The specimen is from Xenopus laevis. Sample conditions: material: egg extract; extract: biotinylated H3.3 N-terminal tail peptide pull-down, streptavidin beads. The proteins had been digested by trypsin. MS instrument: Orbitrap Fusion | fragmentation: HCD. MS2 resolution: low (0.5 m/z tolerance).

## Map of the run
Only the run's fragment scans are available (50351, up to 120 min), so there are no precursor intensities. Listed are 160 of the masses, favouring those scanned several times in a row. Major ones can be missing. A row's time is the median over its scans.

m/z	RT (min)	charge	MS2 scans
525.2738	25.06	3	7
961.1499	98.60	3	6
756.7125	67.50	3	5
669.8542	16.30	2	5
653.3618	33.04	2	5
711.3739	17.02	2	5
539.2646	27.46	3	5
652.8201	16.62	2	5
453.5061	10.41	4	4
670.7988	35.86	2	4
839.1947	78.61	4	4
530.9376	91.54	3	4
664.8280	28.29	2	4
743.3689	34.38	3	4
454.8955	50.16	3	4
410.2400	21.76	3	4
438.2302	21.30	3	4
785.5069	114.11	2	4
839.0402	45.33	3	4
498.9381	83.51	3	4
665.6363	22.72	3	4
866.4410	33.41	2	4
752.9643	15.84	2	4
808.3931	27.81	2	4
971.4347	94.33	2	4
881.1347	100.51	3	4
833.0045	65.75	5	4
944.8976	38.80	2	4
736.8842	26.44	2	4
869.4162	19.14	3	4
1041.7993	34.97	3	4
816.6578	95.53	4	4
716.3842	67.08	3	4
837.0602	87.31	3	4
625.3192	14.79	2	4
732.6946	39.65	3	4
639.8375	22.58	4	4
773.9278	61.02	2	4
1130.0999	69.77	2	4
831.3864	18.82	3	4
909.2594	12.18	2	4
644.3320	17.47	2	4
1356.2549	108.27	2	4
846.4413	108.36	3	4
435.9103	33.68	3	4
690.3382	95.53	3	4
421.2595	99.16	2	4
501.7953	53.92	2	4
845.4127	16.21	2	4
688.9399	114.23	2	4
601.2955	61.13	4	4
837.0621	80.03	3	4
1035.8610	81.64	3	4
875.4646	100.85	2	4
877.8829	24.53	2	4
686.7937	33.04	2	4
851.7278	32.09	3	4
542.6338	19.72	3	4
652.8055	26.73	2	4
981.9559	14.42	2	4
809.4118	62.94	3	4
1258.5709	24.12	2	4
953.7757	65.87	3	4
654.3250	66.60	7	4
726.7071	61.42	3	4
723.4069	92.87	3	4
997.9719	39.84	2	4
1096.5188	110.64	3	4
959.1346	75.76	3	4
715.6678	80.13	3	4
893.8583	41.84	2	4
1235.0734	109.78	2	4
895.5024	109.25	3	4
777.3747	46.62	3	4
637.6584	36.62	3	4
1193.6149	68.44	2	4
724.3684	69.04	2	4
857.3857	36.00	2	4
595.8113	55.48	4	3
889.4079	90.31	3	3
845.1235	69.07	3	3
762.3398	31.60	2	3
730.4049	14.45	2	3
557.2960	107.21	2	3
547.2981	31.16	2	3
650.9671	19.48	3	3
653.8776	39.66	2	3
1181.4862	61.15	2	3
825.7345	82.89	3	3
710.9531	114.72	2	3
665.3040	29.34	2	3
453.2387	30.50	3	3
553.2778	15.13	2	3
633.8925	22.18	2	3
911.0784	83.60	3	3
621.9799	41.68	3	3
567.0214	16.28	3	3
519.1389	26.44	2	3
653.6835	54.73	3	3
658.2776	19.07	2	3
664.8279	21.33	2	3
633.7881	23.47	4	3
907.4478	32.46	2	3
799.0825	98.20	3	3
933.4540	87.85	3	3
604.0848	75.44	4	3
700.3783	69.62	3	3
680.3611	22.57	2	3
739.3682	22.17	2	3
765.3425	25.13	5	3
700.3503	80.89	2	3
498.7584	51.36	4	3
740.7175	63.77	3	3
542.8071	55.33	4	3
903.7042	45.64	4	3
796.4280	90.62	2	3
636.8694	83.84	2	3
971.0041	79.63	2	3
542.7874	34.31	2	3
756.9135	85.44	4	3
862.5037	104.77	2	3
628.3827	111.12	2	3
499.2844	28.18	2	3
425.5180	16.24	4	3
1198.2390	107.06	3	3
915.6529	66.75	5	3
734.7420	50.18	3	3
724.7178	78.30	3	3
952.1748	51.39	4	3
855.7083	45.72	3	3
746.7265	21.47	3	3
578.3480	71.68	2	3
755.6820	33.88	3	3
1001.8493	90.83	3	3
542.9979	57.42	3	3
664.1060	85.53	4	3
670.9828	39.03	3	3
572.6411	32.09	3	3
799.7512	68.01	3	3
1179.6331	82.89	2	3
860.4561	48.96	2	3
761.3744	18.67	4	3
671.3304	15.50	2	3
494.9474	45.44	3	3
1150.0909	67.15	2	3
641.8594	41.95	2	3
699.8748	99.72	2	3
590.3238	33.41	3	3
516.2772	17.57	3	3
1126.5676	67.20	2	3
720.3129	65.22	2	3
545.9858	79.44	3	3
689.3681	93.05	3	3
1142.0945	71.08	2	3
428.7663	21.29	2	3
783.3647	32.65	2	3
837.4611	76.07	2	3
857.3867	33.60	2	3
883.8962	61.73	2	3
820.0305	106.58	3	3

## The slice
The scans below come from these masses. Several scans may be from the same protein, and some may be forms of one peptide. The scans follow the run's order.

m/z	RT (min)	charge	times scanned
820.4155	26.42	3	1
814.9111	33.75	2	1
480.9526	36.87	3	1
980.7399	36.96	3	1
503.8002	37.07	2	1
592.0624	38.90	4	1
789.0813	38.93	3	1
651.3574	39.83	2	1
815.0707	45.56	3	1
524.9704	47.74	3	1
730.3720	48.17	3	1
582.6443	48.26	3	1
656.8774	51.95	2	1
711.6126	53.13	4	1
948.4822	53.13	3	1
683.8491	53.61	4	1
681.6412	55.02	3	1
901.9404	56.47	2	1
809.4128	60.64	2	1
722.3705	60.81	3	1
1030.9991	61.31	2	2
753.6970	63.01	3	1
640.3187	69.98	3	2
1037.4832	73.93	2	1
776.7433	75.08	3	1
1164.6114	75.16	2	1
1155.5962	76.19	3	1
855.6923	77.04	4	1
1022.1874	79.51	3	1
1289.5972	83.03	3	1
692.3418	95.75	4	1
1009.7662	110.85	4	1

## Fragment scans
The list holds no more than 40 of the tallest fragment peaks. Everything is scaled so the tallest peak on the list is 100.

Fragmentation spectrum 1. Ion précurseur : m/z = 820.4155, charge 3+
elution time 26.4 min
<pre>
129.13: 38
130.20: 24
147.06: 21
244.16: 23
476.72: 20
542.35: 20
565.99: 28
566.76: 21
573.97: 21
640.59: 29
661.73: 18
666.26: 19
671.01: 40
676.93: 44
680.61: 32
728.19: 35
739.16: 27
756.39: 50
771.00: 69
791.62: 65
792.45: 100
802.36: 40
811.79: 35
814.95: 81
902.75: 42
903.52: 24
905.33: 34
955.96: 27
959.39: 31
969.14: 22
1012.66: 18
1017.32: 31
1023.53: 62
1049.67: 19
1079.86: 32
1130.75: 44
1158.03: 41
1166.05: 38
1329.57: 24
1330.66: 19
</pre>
Peptide call: KATLQIDQMNADLNAERSNAQK
Certainty: 0.90
Source protein: Myosin-9 (myh9.S, A0A1L8GGP5)
Labelled peaks:
129.13	y1-H2O
147.06	y1
542.35	b5
565.99	y10^2
902.75	y16^2
959.39	y17^2
1012.66	b9-NH3
1017.32	y9
1023.53	y18^2
1079.86	y19^2
1130.75	y20^2 or y10
1166.05	y21^2
1329.57	b12
1330.66	b12 isotope

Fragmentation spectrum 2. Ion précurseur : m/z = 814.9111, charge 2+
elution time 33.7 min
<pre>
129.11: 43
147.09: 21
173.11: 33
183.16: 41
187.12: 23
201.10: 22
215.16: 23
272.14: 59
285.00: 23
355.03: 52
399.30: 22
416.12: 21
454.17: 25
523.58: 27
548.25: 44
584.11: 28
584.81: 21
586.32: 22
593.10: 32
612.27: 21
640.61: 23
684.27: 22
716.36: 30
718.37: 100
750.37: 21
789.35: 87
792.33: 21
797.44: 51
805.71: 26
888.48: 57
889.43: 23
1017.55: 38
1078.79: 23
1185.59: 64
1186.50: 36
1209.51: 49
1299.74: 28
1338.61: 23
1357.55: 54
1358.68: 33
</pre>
Peptide call: VTEGGPAEVAGLQTGDK
Certainty: 0.99
Source protein: Tax1-binding protein 3 (tax1bp3.S, Q6DKL6)
Labelled peaks:
129.11	y1-H2O
147.09	y1
173.11	a2
183.16	b2-H2O
201.10	b2
416.12	a5
548.25	y5
593.10	y12^2
612.27	b7
718.37	y7
789.35	y8
805.71	prec-H2O^2
888.48	y9
889.43	y9 isotope
1017.55	y10
1185.59	y12
1186.50	y12 isotope
1209.51	b13
1299.74	y14

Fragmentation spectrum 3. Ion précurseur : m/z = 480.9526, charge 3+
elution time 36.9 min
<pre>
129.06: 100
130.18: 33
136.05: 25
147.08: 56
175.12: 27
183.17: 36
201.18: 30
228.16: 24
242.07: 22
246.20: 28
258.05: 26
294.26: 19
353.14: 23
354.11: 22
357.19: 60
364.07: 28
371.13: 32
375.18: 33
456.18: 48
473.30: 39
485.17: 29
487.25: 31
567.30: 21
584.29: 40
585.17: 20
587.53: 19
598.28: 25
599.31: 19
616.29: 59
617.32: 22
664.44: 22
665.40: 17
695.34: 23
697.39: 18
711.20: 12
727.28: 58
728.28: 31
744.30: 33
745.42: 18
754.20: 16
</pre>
Peptide call: KVEVQLQELQVK
Certainty: 0.99
Source protein: Myosin-9 (myh9.S, A0A1L8GGP5)
Labelled peaks:
129.06	y1-H2O
147.08	y1
228.16	b2
246.20	y2
357.19	b3
456.18	b4
487.25	y4
567.30	b5-NH3
584.29	b5
585.17	b5 isotope
616.29	y5
617.32	y5 isotope
697.39	b6
744.30	y6
745.42	y6 isotope

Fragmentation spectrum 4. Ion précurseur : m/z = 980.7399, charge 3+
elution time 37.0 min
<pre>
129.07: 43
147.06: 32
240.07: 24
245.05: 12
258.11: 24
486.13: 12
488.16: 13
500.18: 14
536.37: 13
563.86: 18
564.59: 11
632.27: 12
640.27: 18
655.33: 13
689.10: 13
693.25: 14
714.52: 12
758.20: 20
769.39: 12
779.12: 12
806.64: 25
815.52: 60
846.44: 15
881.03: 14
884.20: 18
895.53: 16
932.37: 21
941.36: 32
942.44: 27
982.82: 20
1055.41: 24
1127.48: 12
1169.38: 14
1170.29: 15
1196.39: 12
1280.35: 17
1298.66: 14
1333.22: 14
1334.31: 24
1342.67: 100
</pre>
Peptide call: EQPQGSRDNNEEEEEDIGEDSQFMK
Certainty: 0.90
Source protein: Claspin (clspn, Q9DF50)
Labelled peaks:
129.07	y1-H2O
147.06	y1
240.07	b2-H2O
258.11	b2
563.86	b10^2
640.27	y5
693.25	b12^2
714.52	y12^2
779.12	y13^2
884.20	y7
941.36	y8
1169.38	y10
1298.66	y11
1333.22	y23-H2O^2

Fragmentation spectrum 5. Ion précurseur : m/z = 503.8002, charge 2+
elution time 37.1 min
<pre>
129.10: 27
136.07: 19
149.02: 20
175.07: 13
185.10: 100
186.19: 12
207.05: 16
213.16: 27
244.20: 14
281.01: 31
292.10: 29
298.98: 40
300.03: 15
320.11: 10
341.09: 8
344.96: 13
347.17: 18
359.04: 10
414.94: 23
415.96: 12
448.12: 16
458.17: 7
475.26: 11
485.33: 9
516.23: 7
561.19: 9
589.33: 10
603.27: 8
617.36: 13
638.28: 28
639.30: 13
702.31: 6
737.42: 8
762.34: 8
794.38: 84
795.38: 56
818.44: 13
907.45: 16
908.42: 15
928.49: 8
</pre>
Peptide call: VLGVYQISK
Certainty: 0.99
Source protein: Echinoderm microtubule-associated protein-like 4 (eml4, Q2TAF3)
Labelled peaks:
129.10	y1-H2O
136.07	imm. Y
185.10	a2
213.16	b2
320.11	y5^2
347.17	y3
458.17	y4-NH3
475.26	y4
638.28	y5
639.30	y5 isotope
737.42	y6
794.38	y7
907.45	y8

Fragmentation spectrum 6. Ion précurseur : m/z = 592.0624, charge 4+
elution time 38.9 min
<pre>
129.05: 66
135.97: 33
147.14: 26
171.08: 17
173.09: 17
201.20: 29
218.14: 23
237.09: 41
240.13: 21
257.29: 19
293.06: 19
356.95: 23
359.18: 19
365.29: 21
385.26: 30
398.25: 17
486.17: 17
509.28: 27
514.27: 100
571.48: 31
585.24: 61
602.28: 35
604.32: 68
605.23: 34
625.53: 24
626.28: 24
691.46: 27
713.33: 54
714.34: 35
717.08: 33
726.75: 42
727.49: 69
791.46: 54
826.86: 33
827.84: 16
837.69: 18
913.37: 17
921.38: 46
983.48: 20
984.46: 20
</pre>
Peptide call: REVEAQAEALQSHQALPAAFAK
Certainty: 0.99
Source protein: 26S proteasome non-ATPase regulatory subunit 9 (psmd9.L, Q6GLK7)
Labelled peaks:
129.05	a1 or y1-H2O
147.14	y1
201.20	y2-NH3
218.14	y2
293.06	b5^2
359.18	y7^2
365.29	y3
385.26	b3
514.27	b4
585.24	b5
604.32	y6
605.23	y6 isotope
691.46	y13^2
713.33	b6
726.75	y14^2
791.46	y15^2
826.86	y16^2
913.37	b8
984.46	b9

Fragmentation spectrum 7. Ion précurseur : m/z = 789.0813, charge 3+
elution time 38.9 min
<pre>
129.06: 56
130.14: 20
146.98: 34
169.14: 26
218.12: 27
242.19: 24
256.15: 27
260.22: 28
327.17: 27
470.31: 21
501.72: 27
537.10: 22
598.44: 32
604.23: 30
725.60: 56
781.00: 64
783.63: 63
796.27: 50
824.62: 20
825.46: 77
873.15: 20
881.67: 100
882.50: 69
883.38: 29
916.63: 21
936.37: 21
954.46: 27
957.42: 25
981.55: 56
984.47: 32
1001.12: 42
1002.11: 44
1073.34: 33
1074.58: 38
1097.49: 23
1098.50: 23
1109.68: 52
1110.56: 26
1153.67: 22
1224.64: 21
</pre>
Same neutral mass as scan 6, at another charge and at about the same time. Recurring here: scan 6's b9, y1, y2 and y6.
Peptide call: REVEAQAEALQSHQALPAAFAK
Certainty: 0.90
Source protein: 26S proteasome non-ATPase regulatory subunit 9 (psmd9.L, Q6GLK7)
Labelled peaks:
129.06	a1 or y1-H2O
146.98	y1
218.12	y2
604.23	y6
725.60	b13^2
824.62	b15^2
881.67	b16^2
916.63	y9
984.47	b9
1001.12	b19^2
1074.58	b20^2
1097.49	b10

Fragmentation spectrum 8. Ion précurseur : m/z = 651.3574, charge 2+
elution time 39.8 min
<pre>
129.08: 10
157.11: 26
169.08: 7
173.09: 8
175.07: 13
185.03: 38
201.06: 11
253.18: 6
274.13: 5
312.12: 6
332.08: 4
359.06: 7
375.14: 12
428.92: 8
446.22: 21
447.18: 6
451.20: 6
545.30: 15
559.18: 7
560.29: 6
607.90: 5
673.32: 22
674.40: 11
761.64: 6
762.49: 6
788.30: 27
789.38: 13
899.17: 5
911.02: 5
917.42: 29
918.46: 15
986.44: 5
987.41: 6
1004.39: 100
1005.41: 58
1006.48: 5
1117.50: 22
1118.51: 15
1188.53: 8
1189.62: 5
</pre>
Peptide call: LAISEDQVATVR
Certainty: 0.99
Source protein: Echinoderm microtubule-associated protein-like 4 (eml4, Q2TAF3)
Labelled peaks:
157.11	a2 or y1-H2O
175.07	y1
185.03	b2
274.13	y2
375.14	y3
446.22	y4
447.18	y4 isotope
545.30	y5
559.18	y10^2
673.32	y6
674.40	y6 isotope
788.30	y7
789.38	y7 isotope
917.42	y8
918.46	y8 isotope
986.44	y9-H2O
987.41	y9-NH3
1004.39	y9
1005.41	y9 isotope
1117.50	y10
1118.51	y10 isotope
1188.53	y11
1189.62	y11 isotope

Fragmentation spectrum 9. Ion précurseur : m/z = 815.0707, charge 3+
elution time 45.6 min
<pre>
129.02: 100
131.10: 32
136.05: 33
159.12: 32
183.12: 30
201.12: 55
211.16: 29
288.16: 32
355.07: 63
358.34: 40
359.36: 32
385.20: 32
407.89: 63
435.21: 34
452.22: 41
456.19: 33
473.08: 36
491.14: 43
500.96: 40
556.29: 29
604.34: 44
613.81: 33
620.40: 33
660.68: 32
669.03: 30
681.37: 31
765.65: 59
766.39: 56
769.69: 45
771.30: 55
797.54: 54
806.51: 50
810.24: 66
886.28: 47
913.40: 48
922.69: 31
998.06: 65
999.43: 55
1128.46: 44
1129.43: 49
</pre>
Peptide call: TGQRAQEDLEGSEEVPLIQTKD
Certainty: 0.99
Source protein: ubiquitinyl hydrolase 1 (usp9x.S, A0A8J0UK13)
Labelled peaks:
131.10	a2
159.12	b2
491.14	y4
604.34	y5
765.65	b14^2
771.30	b7
886.28	b8
913.40	y8
999.43	b9
1128.46	b10

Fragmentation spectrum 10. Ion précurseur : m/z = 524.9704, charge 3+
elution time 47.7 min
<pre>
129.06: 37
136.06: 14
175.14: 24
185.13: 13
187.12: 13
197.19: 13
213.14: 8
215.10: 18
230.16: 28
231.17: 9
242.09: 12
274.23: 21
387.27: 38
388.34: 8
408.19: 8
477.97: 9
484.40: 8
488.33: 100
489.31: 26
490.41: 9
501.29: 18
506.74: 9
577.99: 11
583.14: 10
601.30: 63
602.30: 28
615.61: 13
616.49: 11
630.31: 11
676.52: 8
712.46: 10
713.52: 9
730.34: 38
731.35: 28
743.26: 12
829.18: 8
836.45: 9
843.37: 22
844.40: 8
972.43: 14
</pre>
Peptide call: TQLKGSDLEITLVR
Certainty: 0.99
Source protein: Isoleucine--tRNA ligase, cytoplasmic (iars1.S, Q6P284)
Labelled peaks:
175.14	y1
213.14	b2-NH3
230.16	b2
274.23	y2
387.27	y3
388.34	y3 isotope
477.97	b9-H2O^2
488.33	y4
489.31	y4 isotope
601.30	y5
602.30	y5 isotope
712.46	y6-H2O or b7-H2O
730.34	y6 or b7
843.37	b8 or y7
972.43	b9

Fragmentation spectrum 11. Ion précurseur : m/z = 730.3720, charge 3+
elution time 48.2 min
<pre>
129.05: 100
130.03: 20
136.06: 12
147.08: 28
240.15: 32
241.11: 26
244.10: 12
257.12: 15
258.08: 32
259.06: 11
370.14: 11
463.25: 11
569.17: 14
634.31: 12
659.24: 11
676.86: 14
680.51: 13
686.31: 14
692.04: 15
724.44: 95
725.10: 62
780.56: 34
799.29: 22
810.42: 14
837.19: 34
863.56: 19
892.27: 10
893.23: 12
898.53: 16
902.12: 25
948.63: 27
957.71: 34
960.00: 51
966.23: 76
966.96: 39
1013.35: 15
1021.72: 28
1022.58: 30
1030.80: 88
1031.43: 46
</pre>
Peptide call: KEEELQAALARVEEESTQK with an M+1 precursor
Certainty: 0.40
Other contenders: KEEELQ(deam)AALARVEEESTQK, probability 0.35; other, probability 0.25
The extra dalton could be deamidation or an isotope peak.
Source protein: Myosin-9 (myh9.S, A0A1L8GGP5), if the peptide is right
Labelled peaks (best match):
129.05	y1-H2O
147.08	y1
240.15	b2-H2O
257.12	y2-H2O
258.08	b2
463.25	y4
724.44	prec-H2O^3
780.56	y14^2
799.29	b14^2
810.42	b7-H2O
837.19	y15^2
863.56	b15^2
948.63	b17-H2O^2
957.71	b17^2
966.23	y17^2
1021.72	b18^2 or y18-H2O^2
1030.80	y18^2

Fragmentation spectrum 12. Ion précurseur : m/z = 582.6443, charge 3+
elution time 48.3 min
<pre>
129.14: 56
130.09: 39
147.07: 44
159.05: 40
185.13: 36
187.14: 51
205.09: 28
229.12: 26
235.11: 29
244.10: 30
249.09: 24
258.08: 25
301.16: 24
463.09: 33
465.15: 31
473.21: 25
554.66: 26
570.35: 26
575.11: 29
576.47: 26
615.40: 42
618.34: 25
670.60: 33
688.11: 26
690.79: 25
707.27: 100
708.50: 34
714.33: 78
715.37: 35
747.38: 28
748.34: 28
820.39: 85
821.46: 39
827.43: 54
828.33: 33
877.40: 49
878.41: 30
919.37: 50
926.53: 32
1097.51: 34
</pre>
Peptide call: KLEEDVLVLEDQTSK
Certainty: 0.99
Source protein: Myosin-9 (myh9.S, A0A1L8GGP5)
Labelled peaks:
129.14	y1-H2O
147.07	y1
463.09	y4
688.11	y12^2
707.27	y6
714.33	b6
715.37	b6 isotope
820.39	y7
821.46	y7 isotope
827.43	b7
828.33	b7 isotope
919.37	y8
926.53	b8

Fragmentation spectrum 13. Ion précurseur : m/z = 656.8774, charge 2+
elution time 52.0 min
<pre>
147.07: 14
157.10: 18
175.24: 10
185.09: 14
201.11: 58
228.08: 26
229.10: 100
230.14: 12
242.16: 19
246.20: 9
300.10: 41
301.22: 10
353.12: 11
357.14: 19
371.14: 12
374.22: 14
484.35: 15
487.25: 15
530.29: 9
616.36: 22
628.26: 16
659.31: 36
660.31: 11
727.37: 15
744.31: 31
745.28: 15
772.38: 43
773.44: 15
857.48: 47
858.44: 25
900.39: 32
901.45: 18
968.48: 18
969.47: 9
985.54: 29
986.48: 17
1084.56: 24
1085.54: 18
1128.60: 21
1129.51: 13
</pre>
Compared with scan 3, this peptide measures about 128.10 Da lighter. Shared peaks include scan 3's y1, y2, y4, y5 and y6. Shifted by that mass: scan 3's b3 to 229.10 (b2 here).
Peptide call: VEVQLQELQVK
Certainty: 0.99
Source protein: Myosin-9 (myh9.S, A0A1L8GGP5)
Labelled peaks:
147.07	y1
201.11	a2
228.08	y2-H2O
229.10	b2
246.20	y2
300.10	a3
357.14	y3-NH3
374.22	y3
487.25	y4
616.36	y5
727.37	y6-NH3
744.31	y6
745.28	y6 isotope
857.48	y7
858.44	y7 isotope
968.48	y8-NH3
969.47	y8-NH3 isotope
985.54	y8
986.48	y8 isotope
1084.56	y9
1085.54	y9 isotope

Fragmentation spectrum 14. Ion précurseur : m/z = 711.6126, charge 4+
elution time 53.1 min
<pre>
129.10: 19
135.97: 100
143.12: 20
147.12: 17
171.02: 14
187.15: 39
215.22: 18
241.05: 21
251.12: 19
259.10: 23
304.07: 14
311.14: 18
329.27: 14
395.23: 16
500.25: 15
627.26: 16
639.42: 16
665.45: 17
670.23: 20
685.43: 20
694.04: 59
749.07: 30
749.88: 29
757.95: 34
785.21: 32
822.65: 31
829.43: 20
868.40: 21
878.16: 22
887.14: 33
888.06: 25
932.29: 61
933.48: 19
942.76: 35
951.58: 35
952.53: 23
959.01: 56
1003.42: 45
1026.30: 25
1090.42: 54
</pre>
Peptide call: ISQLEEELEEEQGNTELVNDRLKK
Certainty: 0.90
Source protein: Myosin-9 (myh9.S, A0A1L8GGP5)
Labelled peaks:
129.10	y1-H2O
147.12	y1
311.14	b3-H2O
329.27	b3
665.45	y11^2 or b11^2
694.04	y12^2
749.07	b13-H2O^2 or y13-H2O^2
757.95	y13^2 or b13^2
822.65	y14^2
829.43	b7
878.16	y15-H2O^2
887.14	y15^2
951.58	y16^2

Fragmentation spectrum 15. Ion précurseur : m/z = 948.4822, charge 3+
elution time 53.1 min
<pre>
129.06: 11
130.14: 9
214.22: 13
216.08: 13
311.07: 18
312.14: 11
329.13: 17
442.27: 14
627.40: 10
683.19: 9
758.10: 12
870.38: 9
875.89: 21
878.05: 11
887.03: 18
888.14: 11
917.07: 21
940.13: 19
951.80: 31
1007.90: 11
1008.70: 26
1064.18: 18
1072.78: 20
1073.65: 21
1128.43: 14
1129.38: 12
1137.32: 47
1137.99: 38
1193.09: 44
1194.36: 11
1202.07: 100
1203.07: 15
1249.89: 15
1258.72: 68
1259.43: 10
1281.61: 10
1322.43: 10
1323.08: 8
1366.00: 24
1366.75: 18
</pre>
The same neutral mass as scan 14, at another charge and at about the same time. The peaks in common include scan 14's b3, y15^2 and y16^2.
Peptide call: ISQLEEELEEEQGNTELVNDRLKK
Certainty: 0.90
Source protein: Myosin-9 (myh9.S, A0A1L8GGP5)
Labelled peaks:
129.06	y1-H2O
311.07	b3-H2O
329.13	b3
442.27	b4
683.19	b6-NH3
758.10	y13^2 or b13^2
878.05	y15-H2O^2
887.03	y15^2
951.80	y16^2
1007.90	y17^2
1072.78	y18^2
1137.32	y19^2
1202.07	y20^2
1322.43	y22^2
1366.00	y23^2

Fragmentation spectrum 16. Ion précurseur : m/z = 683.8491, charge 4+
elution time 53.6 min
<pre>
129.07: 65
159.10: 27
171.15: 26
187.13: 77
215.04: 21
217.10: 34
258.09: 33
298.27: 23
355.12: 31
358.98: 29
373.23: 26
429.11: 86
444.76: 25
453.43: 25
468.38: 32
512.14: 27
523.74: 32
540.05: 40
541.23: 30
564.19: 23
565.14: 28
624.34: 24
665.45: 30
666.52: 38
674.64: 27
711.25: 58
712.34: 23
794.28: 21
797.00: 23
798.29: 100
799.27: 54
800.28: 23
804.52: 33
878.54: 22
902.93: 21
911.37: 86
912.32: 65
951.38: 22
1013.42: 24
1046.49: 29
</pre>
Peptide call: TDEGHPFKPLLEKDITLSSDSFQK
Certainty: 0.90
Source protein: Reticulon-3-A (rtn3-a, Q5J6M8)
Labelled peaks:
129.07	y1-H2O
217.10	b2
258.09	y2-NH3
512.14	a5
540.05	b5
624.34	y5
711.25	y6
712.34	y6 isotope
798.29	y7
799.27	y7 isotope
804.52	b14^2
911.37	y8
1046.49	b19-NH3^2 or b19-H2O^2

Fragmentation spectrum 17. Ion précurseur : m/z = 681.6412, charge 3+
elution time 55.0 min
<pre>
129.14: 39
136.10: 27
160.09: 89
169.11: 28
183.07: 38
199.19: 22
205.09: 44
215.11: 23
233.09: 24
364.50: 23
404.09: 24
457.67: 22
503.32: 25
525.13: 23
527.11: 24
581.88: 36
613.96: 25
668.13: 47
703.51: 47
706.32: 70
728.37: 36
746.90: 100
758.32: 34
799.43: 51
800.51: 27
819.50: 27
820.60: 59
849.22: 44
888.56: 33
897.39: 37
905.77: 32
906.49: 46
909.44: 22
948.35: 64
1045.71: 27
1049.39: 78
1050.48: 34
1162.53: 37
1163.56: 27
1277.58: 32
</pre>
Peptide call: SQSDSAVSDDGSQATTSRNK with an M+2 precursor
Certainty: 0.75
Other contenders: other, probability 0.25
Source protein: Serine/threonine-protein phosphatase 4 regulatory subunit 2-A (ppp4r2-a, Q5M7D6), if the peptide is right
Labelled peaks:
129.14	y1-H2O
199.19	b2-NH3
525.13	b11^2 or y10^2
668.13	b14^2
706.32	y6
948.35	b19^2
1049.39	b11 or y10

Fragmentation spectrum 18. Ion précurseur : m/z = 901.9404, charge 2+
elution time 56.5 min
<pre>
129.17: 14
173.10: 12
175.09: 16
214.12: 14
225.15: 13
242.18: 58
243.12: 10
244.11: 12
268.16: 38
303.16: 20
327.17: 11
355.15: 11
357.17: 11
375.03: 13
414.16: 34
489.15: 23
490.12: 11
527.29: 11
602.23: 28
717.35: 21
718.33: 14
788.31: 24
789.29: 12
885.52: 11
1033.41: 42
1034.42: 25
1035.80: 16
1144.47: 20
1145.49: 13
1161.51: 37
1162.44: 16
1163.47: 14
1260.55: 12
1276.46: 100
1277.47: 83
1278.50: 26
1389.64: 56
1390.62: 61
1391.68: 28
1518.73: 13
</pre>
Peptide call: ATLQIDQMNADLNAER
Certainty: 0.99
Source protein: Myosin-9 (myh9.S, A0A1L8GGP5)
Labelled peaks:
173.10	b2
175.09	y1
268.16	b3-H2O
357.17	y3-H2O
375.03	y3
414.16	b4
489.15	y4
527.29	b5
602.23	y5
717.35	y6
788.31	y7
789.29	y7 isotope
1033.41	y9
1034.42	y9 isotope
1144.47	y10-NH3
1145.49	y10-NH3 isotope
1161.51	y10
1162.44	y10 isotope
1276.46	y11
1277.47	y11 isotope
1389.64	y12
1390.62	y12 isotope

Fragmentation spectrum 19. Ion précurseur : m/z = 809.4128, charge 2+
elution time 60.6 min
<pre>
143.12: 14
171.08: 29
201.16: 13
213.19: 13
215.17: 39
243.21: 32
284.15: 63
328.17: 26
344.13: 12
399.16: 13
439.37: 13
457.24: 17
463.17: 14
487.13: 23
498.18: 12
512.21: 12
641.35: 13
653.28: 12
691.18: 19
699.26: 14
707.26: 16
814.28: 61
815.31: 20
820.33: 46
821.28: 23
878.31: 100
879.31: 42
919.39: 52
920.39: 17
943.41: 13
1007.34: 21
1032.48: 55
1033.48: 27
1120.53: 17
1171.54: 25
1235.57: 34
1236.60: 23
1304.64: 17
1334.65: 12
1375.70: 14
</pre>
Against scan 12, this peptide measures about 128.10 Da lighter. Recurring here: scan 12's y4, y6, y7 and y8. Moved by the same mass: scan 12's b7 to 699.26 (b6 here).
Peptide call: LEEDVLVLEDQTSK
Certainty: 0.99
Source protein: Myosin-9 (myh9.S, A0A1L8GGP5)
Labelled peaks:
215.17	a2
243.21	b2
344.13	a3
463.17	y4
487.13	b4
699.26	b6
707.26	y6
820.33	y7
821.28	y7 isotope
919.39	y8
920.39	y8 isotope
1032.48	y9
1033.48	y9 isotope
1375.70	y12

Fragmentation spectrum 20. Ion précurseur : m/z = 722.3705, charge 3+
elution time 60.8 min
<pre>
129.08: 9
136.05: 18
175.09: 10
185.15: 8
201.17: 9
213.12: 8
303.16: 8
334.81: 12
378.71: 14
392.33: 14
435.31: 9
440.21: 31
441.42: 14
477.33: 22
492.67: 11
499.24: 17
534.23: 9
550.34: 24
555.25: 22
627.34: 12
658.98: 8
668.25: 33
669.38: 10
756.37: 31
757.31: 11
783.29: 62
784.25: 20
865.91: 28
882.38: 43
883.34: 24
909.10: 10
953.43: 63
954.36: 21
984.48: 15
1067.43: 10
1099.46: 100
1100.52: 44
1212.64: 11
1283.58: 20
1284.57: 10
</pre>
Peptide call: TRLQQELDDIAVDLDHQR
Certainty: 0.99
Source protein: Myosin-9 (myh9.S, A0A1L8GGP5)
Labelled peaks:
175.09	y1
303.16	y2
334.81	y5^2
378.71	b6^2
392.33	y6^2
435.31	b7^2
440.21	y3
477.33	y8^2
492.67	b8^2
499.24	b4
534.23	y9^2
550.34	b9^2
555.25	y4
627.34	b5
668.25	y5
669.38	y5 isotope
756.37	b6
757.31	b6 isotope
783.29	y6
784.25	y6 isotope
882.38	y7
883.34	y7 isotope
953.43	y8
984.48	b8
1099.46	b9
1100.52	b9 isotope
1212.64	b10
1283.58	b11
1284.57	b11 isotope

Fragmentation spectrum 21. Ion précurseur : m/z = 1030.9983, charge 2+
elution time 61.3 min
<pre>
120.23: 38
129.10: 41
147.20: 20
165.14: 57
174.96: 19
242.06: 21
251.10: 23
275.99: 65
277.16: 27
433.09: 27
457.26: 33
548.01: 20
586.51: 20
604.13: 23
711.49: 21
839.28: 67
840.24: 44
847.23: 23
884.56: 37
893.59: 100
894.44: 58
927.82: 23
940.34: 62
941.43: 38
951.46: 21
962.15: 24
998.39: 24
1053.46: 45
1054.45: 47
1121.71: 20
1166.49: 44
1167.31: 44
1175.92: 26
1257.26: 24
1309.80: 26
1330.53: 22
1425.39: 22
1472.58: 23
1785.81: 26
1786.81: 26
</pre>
Peptide call: FQPTSGNYLLTGAYDNTAK
Certainty: 0.99
Source protein: Pre-mRNA processing factor 4 L homeolog isoform X1 (prpf4.L, A0A1L8F5Q2)
Labelled peaks:
129.10	y1-H2O
147.20	y1
275.99	b2
433.09	y4
548.01	y5
839.28	y8
840.24	y8 isotope
884.56	y17-H2O^2
893.59	y17^2
940.34	y9
941.43	y9 isotope
1053.46	y10
1166.49	y11
1785.81	y17
1786.81	y17 isotope

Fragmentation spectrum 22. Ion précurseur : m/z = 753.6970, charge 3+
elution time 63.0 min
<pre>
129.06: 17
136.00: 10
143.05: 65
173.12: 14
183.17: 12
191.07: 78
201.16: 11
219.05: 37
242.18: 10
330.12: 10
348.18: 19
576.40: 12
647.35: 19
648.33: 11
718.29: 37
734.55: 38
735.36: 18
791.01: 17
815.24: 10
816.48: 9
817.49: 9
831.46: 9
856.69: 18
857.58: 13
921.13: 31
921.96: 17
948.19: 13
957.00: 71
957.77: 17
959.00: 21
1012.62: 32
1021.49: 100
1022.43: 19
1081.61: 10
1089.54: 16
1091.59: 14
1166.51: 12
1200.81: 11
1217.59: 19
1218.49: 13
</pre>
Peptide call: SMEAEMIHLQEELAASERGK
Certainty: 0.99
Source protein: Myosin-9 (myh9.S, A0A1L8GGP5)
Labelled peaks:
129.06	y1-H2O
191.07	a2
219.05	b2
330.12	b3-H2O
348.18	b3
576.40	y5
647.35	y6
718.29	y7
734.55	y13^2
791.01	y14^2
831.46	y8
856.69	y15^2
921.13	y16^2
1021.49	y18^2
1089.54	y10
1217.59	y11
1218.49	y11 isotope

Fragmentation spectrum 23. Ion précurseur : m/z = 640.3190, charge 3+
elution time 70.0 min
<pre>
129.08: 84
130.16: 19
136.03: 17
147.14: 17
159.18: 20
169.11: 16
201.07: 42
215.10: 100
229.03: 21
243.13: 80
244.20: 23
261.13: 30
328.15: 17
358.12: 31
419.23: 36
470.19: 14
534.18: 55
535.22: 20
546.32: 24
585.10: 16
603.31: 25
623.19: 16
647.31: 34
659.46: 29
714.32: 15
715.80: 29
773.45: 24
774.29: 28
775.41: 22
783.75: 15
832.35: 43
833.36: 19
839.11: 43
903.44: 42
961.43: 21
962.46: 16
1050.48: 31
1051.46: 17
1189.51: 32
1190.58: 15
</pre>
Peptide call: LEMDLKDLEGQIDSANK
Certainty: 0.99
Source protein: Myosin-9 (myh9.S, A0A1L8GGP5)
Labelled peaks:
129.08	y1-H2O
147.14	y1
215.10	a2
243.13	b2
261.13	y2
419.23	y4
534.18	y5
535.22	y5 isotope
647.31	y6
659.46	y12^2
715.80	y13^2
773.45	y14^2
775.41	y7
832.35	y8
833.36	y8 isotope
839.11	y15^2
903.44	y16^2
961.43	y9
962.46	y9 isotope
1189.51	y11
1190.58	y11 isotope

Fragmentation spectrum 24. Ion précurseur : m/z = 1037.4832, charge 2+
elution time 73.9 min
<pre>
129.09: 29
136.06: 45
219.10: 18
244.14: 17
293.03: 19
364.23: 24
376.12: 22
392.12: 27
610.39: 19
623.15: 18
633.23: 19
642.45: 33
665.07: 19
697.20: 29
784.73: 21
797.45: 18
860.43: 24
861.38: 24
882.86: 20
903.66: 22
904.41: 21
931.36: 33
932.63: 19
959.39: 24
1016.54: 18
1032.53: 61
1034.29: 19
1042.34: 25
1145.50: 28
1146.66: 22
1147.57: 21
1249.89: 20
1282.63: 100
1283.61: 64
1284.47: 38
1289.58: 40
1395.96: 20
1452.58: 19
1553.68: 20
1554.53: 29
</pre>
Compared with scan 22, this peptide measures about 185.12 Da lighter. Shared peaks include that scan's b2. Moved by the same mass: scan 22's y10 to 904.41 (y8 here), y11 to 1032.53 (y9 here).
Peptide call: SMEAEMIHLQEELAASER
Certainty: 0.90
Source protein: Myosin-9 (myh9.S, A0A1L8GGP5)
Labelled peaks:
219.10	b2
904.41	y8
1032.53	y9
1042.34	b9
1145.50	y10
1146.66	y10 isotope
1282.63	y11
1283.61	y11 isotope

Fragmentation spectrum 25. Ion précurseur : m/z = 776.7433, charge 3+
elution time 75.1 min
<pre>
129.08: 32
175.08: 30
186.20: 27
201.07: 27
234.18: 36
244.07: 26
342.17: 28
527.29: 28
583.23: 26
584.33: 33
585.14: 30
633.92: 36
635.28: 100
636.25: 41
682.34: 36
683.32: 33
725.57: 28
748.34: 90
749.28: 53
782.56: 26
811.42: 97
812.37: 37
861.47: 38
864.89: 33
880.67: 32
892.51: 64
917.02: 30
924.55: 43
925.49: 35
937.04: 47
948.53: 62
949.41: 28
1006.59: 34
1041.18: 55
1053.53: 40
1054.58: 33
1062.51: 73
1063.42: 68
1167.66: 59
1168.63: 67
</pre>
Peptide call: ANRLQVELENVNSLLSQADSK
Certainty: 0.99
Source protein: Myosin-9 (myh9.S, A0A1L8GGP5)
Labelled peaks:
129.08	y1-H2O
175.08	y3^2
186.20	b2
234.18	y2
342.17	b3
527.29	b9^2
583.23	b5
584.33	b10^2
633.92	b11^2
635.28	y6
636.25	y6 isotope
682.34	b6
725.57	b13-H2O^2
748.34	y7
749.28	y7 isotope
811.42	b7
812.37	b7 isotope
861.47	y8
924.55	b8
948.53	y9
949.41	y9 isotope
1053.53	b9
1054.58	b9 isotope
1062.51	y10
1167.66	b10

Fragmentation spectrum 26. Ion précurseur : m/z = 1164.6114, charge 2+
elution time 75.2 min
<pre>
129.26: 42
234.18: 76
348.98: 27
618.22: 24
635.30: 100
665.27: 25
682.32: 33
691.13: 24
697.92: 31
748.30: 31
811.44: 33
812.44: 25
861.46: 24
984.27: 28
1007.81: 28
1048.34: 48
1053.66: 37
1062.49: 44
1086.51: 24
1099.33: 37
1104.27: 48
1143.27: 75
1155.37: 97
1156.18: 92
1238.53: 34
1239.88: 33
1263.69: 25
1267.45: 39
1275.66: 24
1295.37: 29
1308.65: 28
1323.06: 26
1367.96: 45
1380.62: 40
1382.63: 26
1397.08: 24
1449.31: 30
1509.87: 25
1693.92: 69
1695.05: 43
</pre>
Same neutral mass as scan 25, at another charge and at about the same time. Shared peaks include scan 25's b6, b7, b9, y2, y6, y7, y8 and y10.
Peptide call: ANRLQVELENVNSLLSQADSK
Certainty: 0.99
Source protein: Myosin-9 (myh9.S, A0A1L8GGP5)
Labelled peaks:
234.18	y2
348.98	y3
618.22	y6-NH3
635.30	y6
665.27	b6-NH3
682.32	b6
691.13	b12^2
748.30	y7
811.44	b7
861.46	y8
1053.66	b9
1062.49	y10
1155.37	prec-H2O^2
1275.66	y12
1380.62	b12
1693.92	b15
1695.05	b15 isotope

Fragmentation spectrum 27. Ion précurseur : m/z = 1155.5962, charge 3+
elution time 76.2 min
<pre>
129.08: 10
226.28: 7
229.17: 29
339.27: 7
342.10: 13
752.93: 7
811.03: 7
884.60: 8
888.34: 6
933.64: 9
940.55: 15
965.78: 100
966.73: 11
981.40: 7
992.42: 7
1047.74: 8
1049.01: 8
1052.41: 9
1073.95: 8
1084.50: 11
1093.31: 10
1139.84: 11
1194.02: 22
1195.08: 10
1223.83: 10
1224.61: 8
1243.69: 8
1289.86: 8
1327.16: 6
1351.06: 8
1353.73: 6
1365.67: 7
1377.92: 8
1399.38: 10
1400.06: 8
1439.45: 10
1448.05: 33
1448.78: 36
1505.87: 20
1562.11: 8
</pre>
Peptide call: VEILDPPSGAVPGDRITFQTFPGEPDKELNPK with an M+1 precursor
Certainty: 0.50
Other contenders: VEILDPPSGAVPGDRITFQ(deam)TFPGEPDKELNPK, probability 0.30; VEILDPPSGAVPGDRITFQTFPGEPDKELN(deam)PK, probability 0.05
The extra dalton could be deamidation or an isotope peak.
Source protein: a variant or close relative of Aminoacyl tRNA synthetase complex-interacting multifunctional protein 1 S homeolog isoform X1 (aimp1.S, A0A8J0TR51)
Labelled peaks (best match):
129.08	y1-H2O
226.28	y2-H2O
229.17	b2
342.10	b3
940.55	y8
965.78	y27^3
981.40	y17^2
1047.74	b20^2
1194.02	y21^2
1223.83	y11
1351.06	y25^2
1353.73	y12-NH3
1399.38	y26^2
1448.05	y27^2
1562.11	y29^2

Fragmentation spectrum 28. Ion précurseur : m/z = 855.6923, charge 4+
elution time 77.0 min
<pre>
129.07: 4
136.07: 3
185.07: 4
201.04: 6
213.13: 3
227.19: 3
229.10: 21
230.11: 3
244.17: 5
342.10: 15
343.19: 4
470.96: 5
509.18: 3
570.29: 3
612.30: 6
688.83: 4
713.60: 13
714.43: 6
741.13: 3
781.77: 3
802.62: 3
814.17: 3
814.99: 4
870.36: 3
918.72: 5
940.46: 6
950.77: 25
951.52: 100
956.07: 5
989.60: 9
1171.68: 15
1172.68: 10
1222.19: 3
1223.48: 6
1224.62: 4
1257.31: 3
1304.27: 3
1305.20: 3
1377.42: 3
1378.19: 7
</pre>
Peptide call: VEILDPPSGAVPGDRITFQGFPGEPDKELNPK
Certainty: 0.90
Source protein: Aminoacyl tRNA synthetase complex-interacting multifunctional protein 1 S homeolog isoform X1 (aimp1.S, A0A8J0TR51)
Labelled peaks:
129.07	y1-H2O
201.04	a2
229.10	b2
244.17	y2
342.10	b3
570.29	b5
612.30	y11^2
940.46	y8
950.77	y27^3 or y17-NH3^2
989.60	y28^3
1171.68	y21^2
1223.48	y11
1224.62	y11 isotope
1377.42	y26^2

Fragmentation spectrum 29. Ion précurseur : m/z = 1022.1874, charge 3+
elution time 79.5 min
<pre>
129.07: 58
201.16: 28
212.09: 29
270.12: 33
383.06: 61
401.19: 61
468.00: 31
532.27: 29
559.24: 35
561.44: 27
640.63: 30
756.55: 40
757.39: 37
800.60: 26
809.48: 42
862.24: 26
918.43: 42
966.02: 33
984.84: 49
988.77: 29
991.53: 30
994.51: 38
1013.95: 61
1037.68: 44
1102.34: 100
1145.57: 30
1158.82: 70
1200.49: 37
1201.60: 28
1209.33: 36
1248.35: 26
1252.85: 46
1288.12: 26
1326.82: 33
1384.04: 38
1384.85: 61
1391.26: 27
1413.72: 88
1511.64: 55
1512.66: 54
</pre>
Peptide call: LGKDFSTIESQLQDTQELLQEETRQK
Certainty: 0.90
Source protein: Myosin-9 (myh9.S, A0A1L8GGP5)
Labelled peaks:
129.07	y1-H2O
532.27	y4
561.44	b5
800.60	y13-H2O^2 or y20-H2O^3
809.48	y13^2
862.24	b8
918.43	y7
984.84	y25^3
991.53	b9
1037.68	y17^2
1102.34	y18^2
1158.82	y19^2
1209.33	y20^2
1252.85	y21^2
1384.04	y23^2

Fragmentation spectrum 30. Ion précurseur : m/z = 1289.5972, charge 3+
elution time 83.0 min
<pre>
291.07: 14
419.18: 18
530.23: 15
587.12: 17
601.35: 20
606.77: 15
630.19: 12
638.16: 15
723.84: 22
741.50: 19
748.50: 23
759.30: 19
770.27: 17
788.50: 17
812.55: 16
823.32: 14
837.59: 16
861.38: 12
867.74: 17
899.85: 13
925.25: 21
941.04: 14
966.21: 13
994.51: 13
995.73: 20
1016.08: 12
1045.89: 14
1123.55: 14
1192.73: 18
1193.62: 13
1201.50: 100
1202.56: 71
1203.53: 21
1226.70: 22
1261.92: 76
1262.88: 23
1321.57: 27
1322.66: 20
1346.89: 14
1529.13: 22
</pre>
Peptide call: ATEVEQTPAESMAPPEDALELEAQQPQDLDDVQSGK
Certainty: 0.90
Source protein: Echinoderm microtubule-associated protein-like 4 (eml4, Q2TAF3)
Labelled peaks:
291.07	y3
419.18	y4
530.23	b5
601.35	y11^2
759.30	b7
770.27	b15^2
861.38	y8
1201.50	y11
1202.56	y11 isotope
1261.92	y23^2

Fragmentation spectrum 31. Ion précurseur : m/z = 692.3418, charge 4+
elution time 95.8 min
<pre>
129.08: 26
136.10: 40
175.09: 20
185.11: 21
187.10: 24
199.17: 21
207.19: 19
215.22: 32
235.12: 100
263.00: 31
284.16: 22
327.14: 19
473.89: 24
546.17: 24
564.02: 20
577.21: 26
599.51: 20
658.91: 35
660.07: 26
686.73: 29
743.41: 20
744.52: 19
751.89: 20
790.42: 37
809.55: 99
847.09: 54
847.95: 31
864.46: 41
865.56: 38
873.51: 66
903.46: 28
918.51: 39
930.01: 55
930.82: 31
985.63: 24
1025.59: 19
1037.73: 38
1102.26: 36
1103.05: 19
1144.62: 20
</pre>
Against scan 29, the neutral mass is about 298.20 Da lighter. Recurring here: scan 29's y7, y13^2, y17^2 and y18^2. Shifted by that mass: that scan's b5 to 263.00 (b2 here).
Peptide call: DFSTIESQLQDTQELLQEETRQK
Certainty: 0.90
Source protein: Myosin-9 (myh9.S, A0A1L8GGP5)
Labelled peaks:
129.08	y1-H2O
235.12	a2
263.00	b2
546.17	b5-H2O
751.89	y12^2
790.42	y6
809.55	y13^2
873.51	y14^2
918.51	y7
930.01	y15^2
1037.73	y17^2
1102.26	y18^2
1144.62	y9

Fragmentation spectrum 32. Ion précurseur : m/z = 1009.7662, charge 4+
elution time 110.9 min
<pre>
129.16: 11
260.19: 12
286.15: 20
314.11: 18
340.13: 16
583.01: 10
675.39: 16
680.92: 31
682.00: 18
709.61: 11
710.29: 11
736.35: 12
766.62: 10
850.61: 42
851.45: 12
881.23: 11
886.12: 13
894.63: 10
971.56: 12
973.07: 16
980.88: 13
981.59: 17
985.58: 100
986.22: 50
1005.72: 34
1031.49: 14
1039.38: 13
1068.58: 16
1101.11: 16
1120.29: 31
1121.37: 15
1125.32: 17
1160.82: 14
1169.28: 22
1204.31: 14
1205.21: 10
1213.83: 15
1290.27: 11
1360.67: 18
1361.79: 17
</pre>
Peptide call: GLDISHISQRLES(ph)LSAATTFEPLEPVKDTDIQGFLK
Certainty: 0.50
Other contenders: GLDISHIS(ph)QRLESLSAATTFEPLEPVKDTDIQGFLK, probability 0.15; GLDISHISQRLESLS(ph)AATTFEPLEPVKDTDIQGFLK, probability 0.10; GLDIS(ph)HISQRLESLSAATTFEPLEPVKDTDIQGFLK, probability 0.05; other, probability 0.20
These differ only in where the modification sits.
Source protein: Nuclear pore complex protein Nup93 (nup93, Q7ZX96)
Labelled peaks (best match):
129.16	y1-H2O
260.19	y2
286.15	b3
583.01	y10^2
675.39	b12^2
680.92	y12^2
710.29	b13-H3PO4^2
736.35	b7
766.62	b14-H3PO4^2
850.61	y15^2
881.23	b17-H3PO4^2
894.63	b16^2
980.88	b18^2
985.58	prec-H3PO4^4
1031.49	b19^2
1101.11	y29^3
1120.29	b21-H3PO4^2
1125.32	y20^2
1160.82	y21^2
1169.28	b21^2
1204.31	y22^2
1360.67	y12
1361.79	y12 isotope

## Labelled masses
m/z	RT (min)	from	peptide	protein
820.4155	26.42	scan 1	KATLQIDQMNADLNAERSNAQK	myh9.S
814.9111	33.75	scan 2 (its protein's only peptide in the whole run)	VTEGGPAEVAGLQTGDK	tax1bp3.S (rests on one peptide)
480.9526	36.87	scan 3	KVEVQLQELQVK	myh9.S
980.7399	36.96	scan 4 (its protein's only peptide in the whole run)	EQPQGSRDNNEEEEEDIGEDSQFMK	clspn (rests on one peptide)
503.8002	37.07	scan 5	VLGVYQISK	eml4
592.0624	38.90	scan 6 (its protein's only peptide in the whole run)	REVEAQAEALQSHQALPAAFAK	psmd9.L (rests on one peptide)
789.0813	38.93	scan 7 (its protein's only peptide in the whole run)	REVEAQAEALQSHQALPAAFAK	psmd9.L (rests on one peptide)
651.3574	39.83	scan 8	LAISEDQVATVR	eml4
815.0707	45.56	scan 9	TGQRAQEDLEGSEEVPLIQTKD	usp9x.S
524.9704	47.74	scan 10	TQLKGSDLEITLVR	iars1.S
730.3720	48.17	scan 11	KEEELQAALARVEEESTQK with an M+1 precursor (only a guess)	myh9.S, if the peptide is right
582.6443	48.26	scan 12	KLEEDVLVLEDQTSK	myh9.S
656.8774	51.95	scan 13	VEVQLQELQVK	myh9.S
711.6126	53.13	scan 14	ISQLEEELEEEQGNTELVNDRLKK	myh9.S
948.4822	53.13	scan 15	ISQLEEELEEEQGNTELVNDRLKK	myh9.S
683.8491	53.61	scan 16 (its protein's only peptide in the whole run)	TDEGHPFKPLLEKDITLSSDSFQK	rtn3-a (rests on one peptide)
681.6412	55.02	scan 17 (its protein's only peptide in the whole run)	SQSDSAVSDDGSQATTSRNK with an M+2 precursor (uncertain)	ppp4r2-a, if the peptide is right (rests on one peptide)
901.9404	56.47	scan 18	ATLQIDQMNADLNAER	myh9.S
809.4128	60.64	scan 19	LEEDVLVLEDQTSK	myh9.S
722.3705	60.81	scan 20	TRLQQELDDIAVDLDHQR	myh9.S
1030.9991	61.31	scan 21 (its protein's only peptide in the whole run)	FQPTSGNYLLTGAYDNTAK	prpf4.L (rests on one peptide)
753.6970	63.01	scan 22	SMEAEMIHLQEELAASERGK	myh9.S
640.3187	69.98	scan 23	LEMDLKDLEGQIDSANK	myh9.S
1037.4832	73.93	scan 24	SMEAEMIHLQEELAASER	myh9.S
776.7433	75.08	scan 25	ANRLQVELENVNSLLSQADSK	myh9.S
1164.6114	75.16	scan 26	ANRLQVELENVNSLLSQADSK	myh9.S
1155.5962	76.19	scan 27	VEILDPPSGAVPGDRITFQTFPGEPDKELNPK with an M+1 precursor (uncertain)	a variant or close relative of aimp1.S
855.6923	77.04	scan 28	VEILDPPSGAVPGDRITFQGFPGEPDKELNPK	aimp1.S
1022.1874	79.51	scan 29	LGKDFSTIESQLQDTQELLQEETRQK	myh9.S
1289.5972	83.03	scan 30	ATEVEQTPAESMAPPEDALELEAQQPQDLDDVQSGK	eml4
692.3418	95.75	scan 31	DFSTIESQLQDTQELLQEETRQK	myh9.S
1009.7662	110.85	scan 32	GLDISHISQRLES(ph)LSAATTFEPLEPVKDTDIQGFLK (site uncertain)	nup93

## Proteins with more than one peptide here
- Scans 1, 3, 12, 13, 14, 15, 18, 19, 20, 22, 23, 24, 25, 26, 29 and 31: 14 peptides of Myosin-9 (myh9.S, A0A1L8GGP5). These scans cover residues 975-989, 1249-1260, 1275-1295, 1299-1324, 1416-1433, 1615-1631, 1677-1696 and 1731-1775 of its 1960 residues. Scan 11 may belong here too.
- Scans 5, 8 and 30: 3 peptides of Echinoderm microtubule-associated protein-like 4 (eml4, Q2TAF3). These scans cover residues 52-63, 437-445 and 850-885 of its 927 residues.
- Scans 27 and 28: 2 peptides of Aminoacyl tRNA synthetase complex-interacting multifunctional protein 1 S homeolog isoform X1 (aimp1.S, A0A8J0TR51) or of its close relatives.